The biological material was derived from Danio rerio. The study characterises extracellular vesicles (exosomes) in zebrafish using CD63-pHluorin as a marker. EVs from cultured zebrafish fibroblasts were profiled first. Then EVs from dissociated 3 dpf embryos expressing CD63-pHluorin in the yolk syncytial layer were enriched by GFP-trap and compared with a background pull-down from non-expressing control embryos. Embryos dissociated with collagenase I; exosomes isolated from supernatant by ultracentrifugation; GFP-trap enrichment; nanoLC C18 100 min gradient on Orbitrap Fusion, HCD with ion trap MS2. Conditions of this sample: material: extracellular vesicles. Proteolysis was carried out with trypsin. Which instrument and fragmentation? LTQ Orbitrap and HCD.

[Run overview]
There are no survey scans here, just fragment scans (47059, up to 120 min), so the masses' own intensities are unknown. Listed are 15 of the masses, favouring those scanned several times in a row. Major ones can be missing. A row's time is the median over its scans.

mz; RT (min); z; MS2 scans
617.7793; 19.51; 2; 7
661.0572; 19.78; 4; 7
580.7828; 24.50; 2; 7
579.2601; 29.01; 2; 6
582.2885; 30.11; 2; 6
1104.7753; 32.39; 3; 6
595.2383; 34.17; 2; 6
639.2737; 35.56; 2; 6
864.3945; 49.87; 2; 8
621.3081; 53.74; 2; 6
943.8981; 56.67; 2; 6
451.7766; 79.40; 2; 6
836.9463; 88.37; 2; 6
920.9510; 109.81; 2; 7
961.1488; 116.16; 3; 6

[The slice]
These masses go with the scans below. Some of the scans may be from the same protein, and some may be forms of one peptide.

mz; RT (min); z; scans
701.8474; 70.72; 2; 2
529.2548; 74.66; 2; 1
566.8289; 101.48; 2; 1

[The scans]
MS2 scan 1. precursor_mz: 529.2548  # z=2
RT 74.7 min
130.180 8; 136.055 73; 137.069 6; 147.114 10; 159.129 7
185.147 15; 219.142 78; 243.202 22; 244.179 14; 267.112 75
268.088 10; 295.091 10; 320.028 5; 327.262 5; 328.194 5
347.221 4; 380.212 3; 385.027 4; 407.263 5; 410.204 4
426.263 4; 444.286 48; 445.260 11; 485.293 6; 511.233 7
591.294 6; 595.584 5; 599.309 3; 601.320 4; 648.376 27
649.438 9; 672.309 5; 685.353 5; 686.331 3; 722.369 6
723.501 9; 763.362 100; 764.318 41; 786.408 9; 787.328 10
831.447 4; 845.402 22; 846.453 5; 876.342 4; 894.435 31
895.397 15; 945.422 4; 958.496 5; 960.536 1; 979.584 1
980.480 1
Candidates, best first:
1. YMDGFPSLK (very high)
From: Apolipoprotein B-100 (apoba, A0A8N7T7N7)
Fragment assignments: 147.114 = y_1, 267.112 = a_2, 444.286 = y_4, 648.376 = y_6, 894.435 = y_8

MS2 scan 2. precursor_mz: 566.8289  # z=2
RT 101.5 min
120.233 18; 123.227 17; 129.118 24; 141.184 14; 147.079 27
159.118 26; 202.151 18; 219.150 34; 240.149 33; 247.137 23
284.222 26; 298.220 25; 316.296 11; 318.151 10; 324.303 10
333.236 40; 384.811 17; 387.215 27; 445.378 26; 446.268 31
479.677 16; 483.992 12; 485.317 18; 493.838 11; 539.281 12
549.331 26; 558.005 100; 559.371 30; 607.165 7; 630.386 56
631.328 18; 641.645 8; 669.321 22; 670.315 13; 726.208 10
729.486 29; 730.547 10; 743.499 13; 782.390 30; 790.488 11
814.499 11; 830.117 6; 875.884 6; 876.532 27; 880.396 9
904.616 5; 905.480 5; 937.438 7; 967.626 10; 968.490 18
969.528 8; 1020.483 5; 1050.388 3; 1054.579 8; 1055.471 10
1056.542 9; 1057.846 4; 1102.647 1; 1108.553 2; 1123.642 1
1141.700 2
Candidates, best first:
1. QQFVALLWK (very high)
From: P-type phospholipid transporter (abca1b, E7F2Y6)
Fragment assignments: 446.268 = y_3, 559.371 = y_4, 630.386 = y_5, 729.486 = y_6, 876.532 = y_7, 969.528 = b_8-NH3

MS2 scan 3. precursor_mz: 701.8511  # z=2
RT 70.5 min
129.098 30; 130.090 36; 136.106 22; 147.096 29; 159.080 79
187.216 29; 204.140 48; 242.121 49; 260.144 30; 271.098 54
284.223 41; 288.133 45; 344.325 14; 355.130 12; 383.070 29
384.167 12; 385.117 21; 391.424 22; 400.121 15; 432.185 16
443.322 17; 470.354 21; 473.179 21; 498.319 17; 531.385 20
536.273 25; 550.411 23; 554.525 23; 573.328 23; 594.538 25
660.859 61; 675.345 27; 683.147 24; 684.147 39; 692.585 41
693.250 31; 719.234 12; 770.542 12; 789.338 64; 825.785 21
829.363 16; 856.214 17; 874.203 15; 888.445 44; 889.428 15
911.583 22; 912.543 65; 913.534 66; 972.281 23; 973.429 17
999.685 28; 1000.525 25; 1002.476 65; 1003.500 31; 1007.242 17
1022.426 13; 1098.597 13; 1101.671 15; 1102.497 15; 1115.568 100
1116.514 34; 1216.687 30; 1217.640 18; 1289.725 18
Candidates, best first:
1. WTLNVNNEDIGK (high)
From: Transmembrane protein 87A-like isoform X1 (wu:fc14d01, A0AB32T8B2)
Fragment assignments: 130.090 = y_1-NH3, 204.140 = y_2, 260.144 = a_2, 288.133 = b_2, 675.345 = y_6, 888.445 = y_8, 1002.476 = y_9, 1115.568 = y_10

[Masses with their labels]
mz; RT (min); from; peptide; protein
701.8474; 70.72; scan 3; WTLNVNNEDIGK; wu:fc14d01
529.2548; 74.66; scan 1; YMDGFPSLK; apoba
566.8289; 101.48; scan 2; QQFVALLWK; abca1b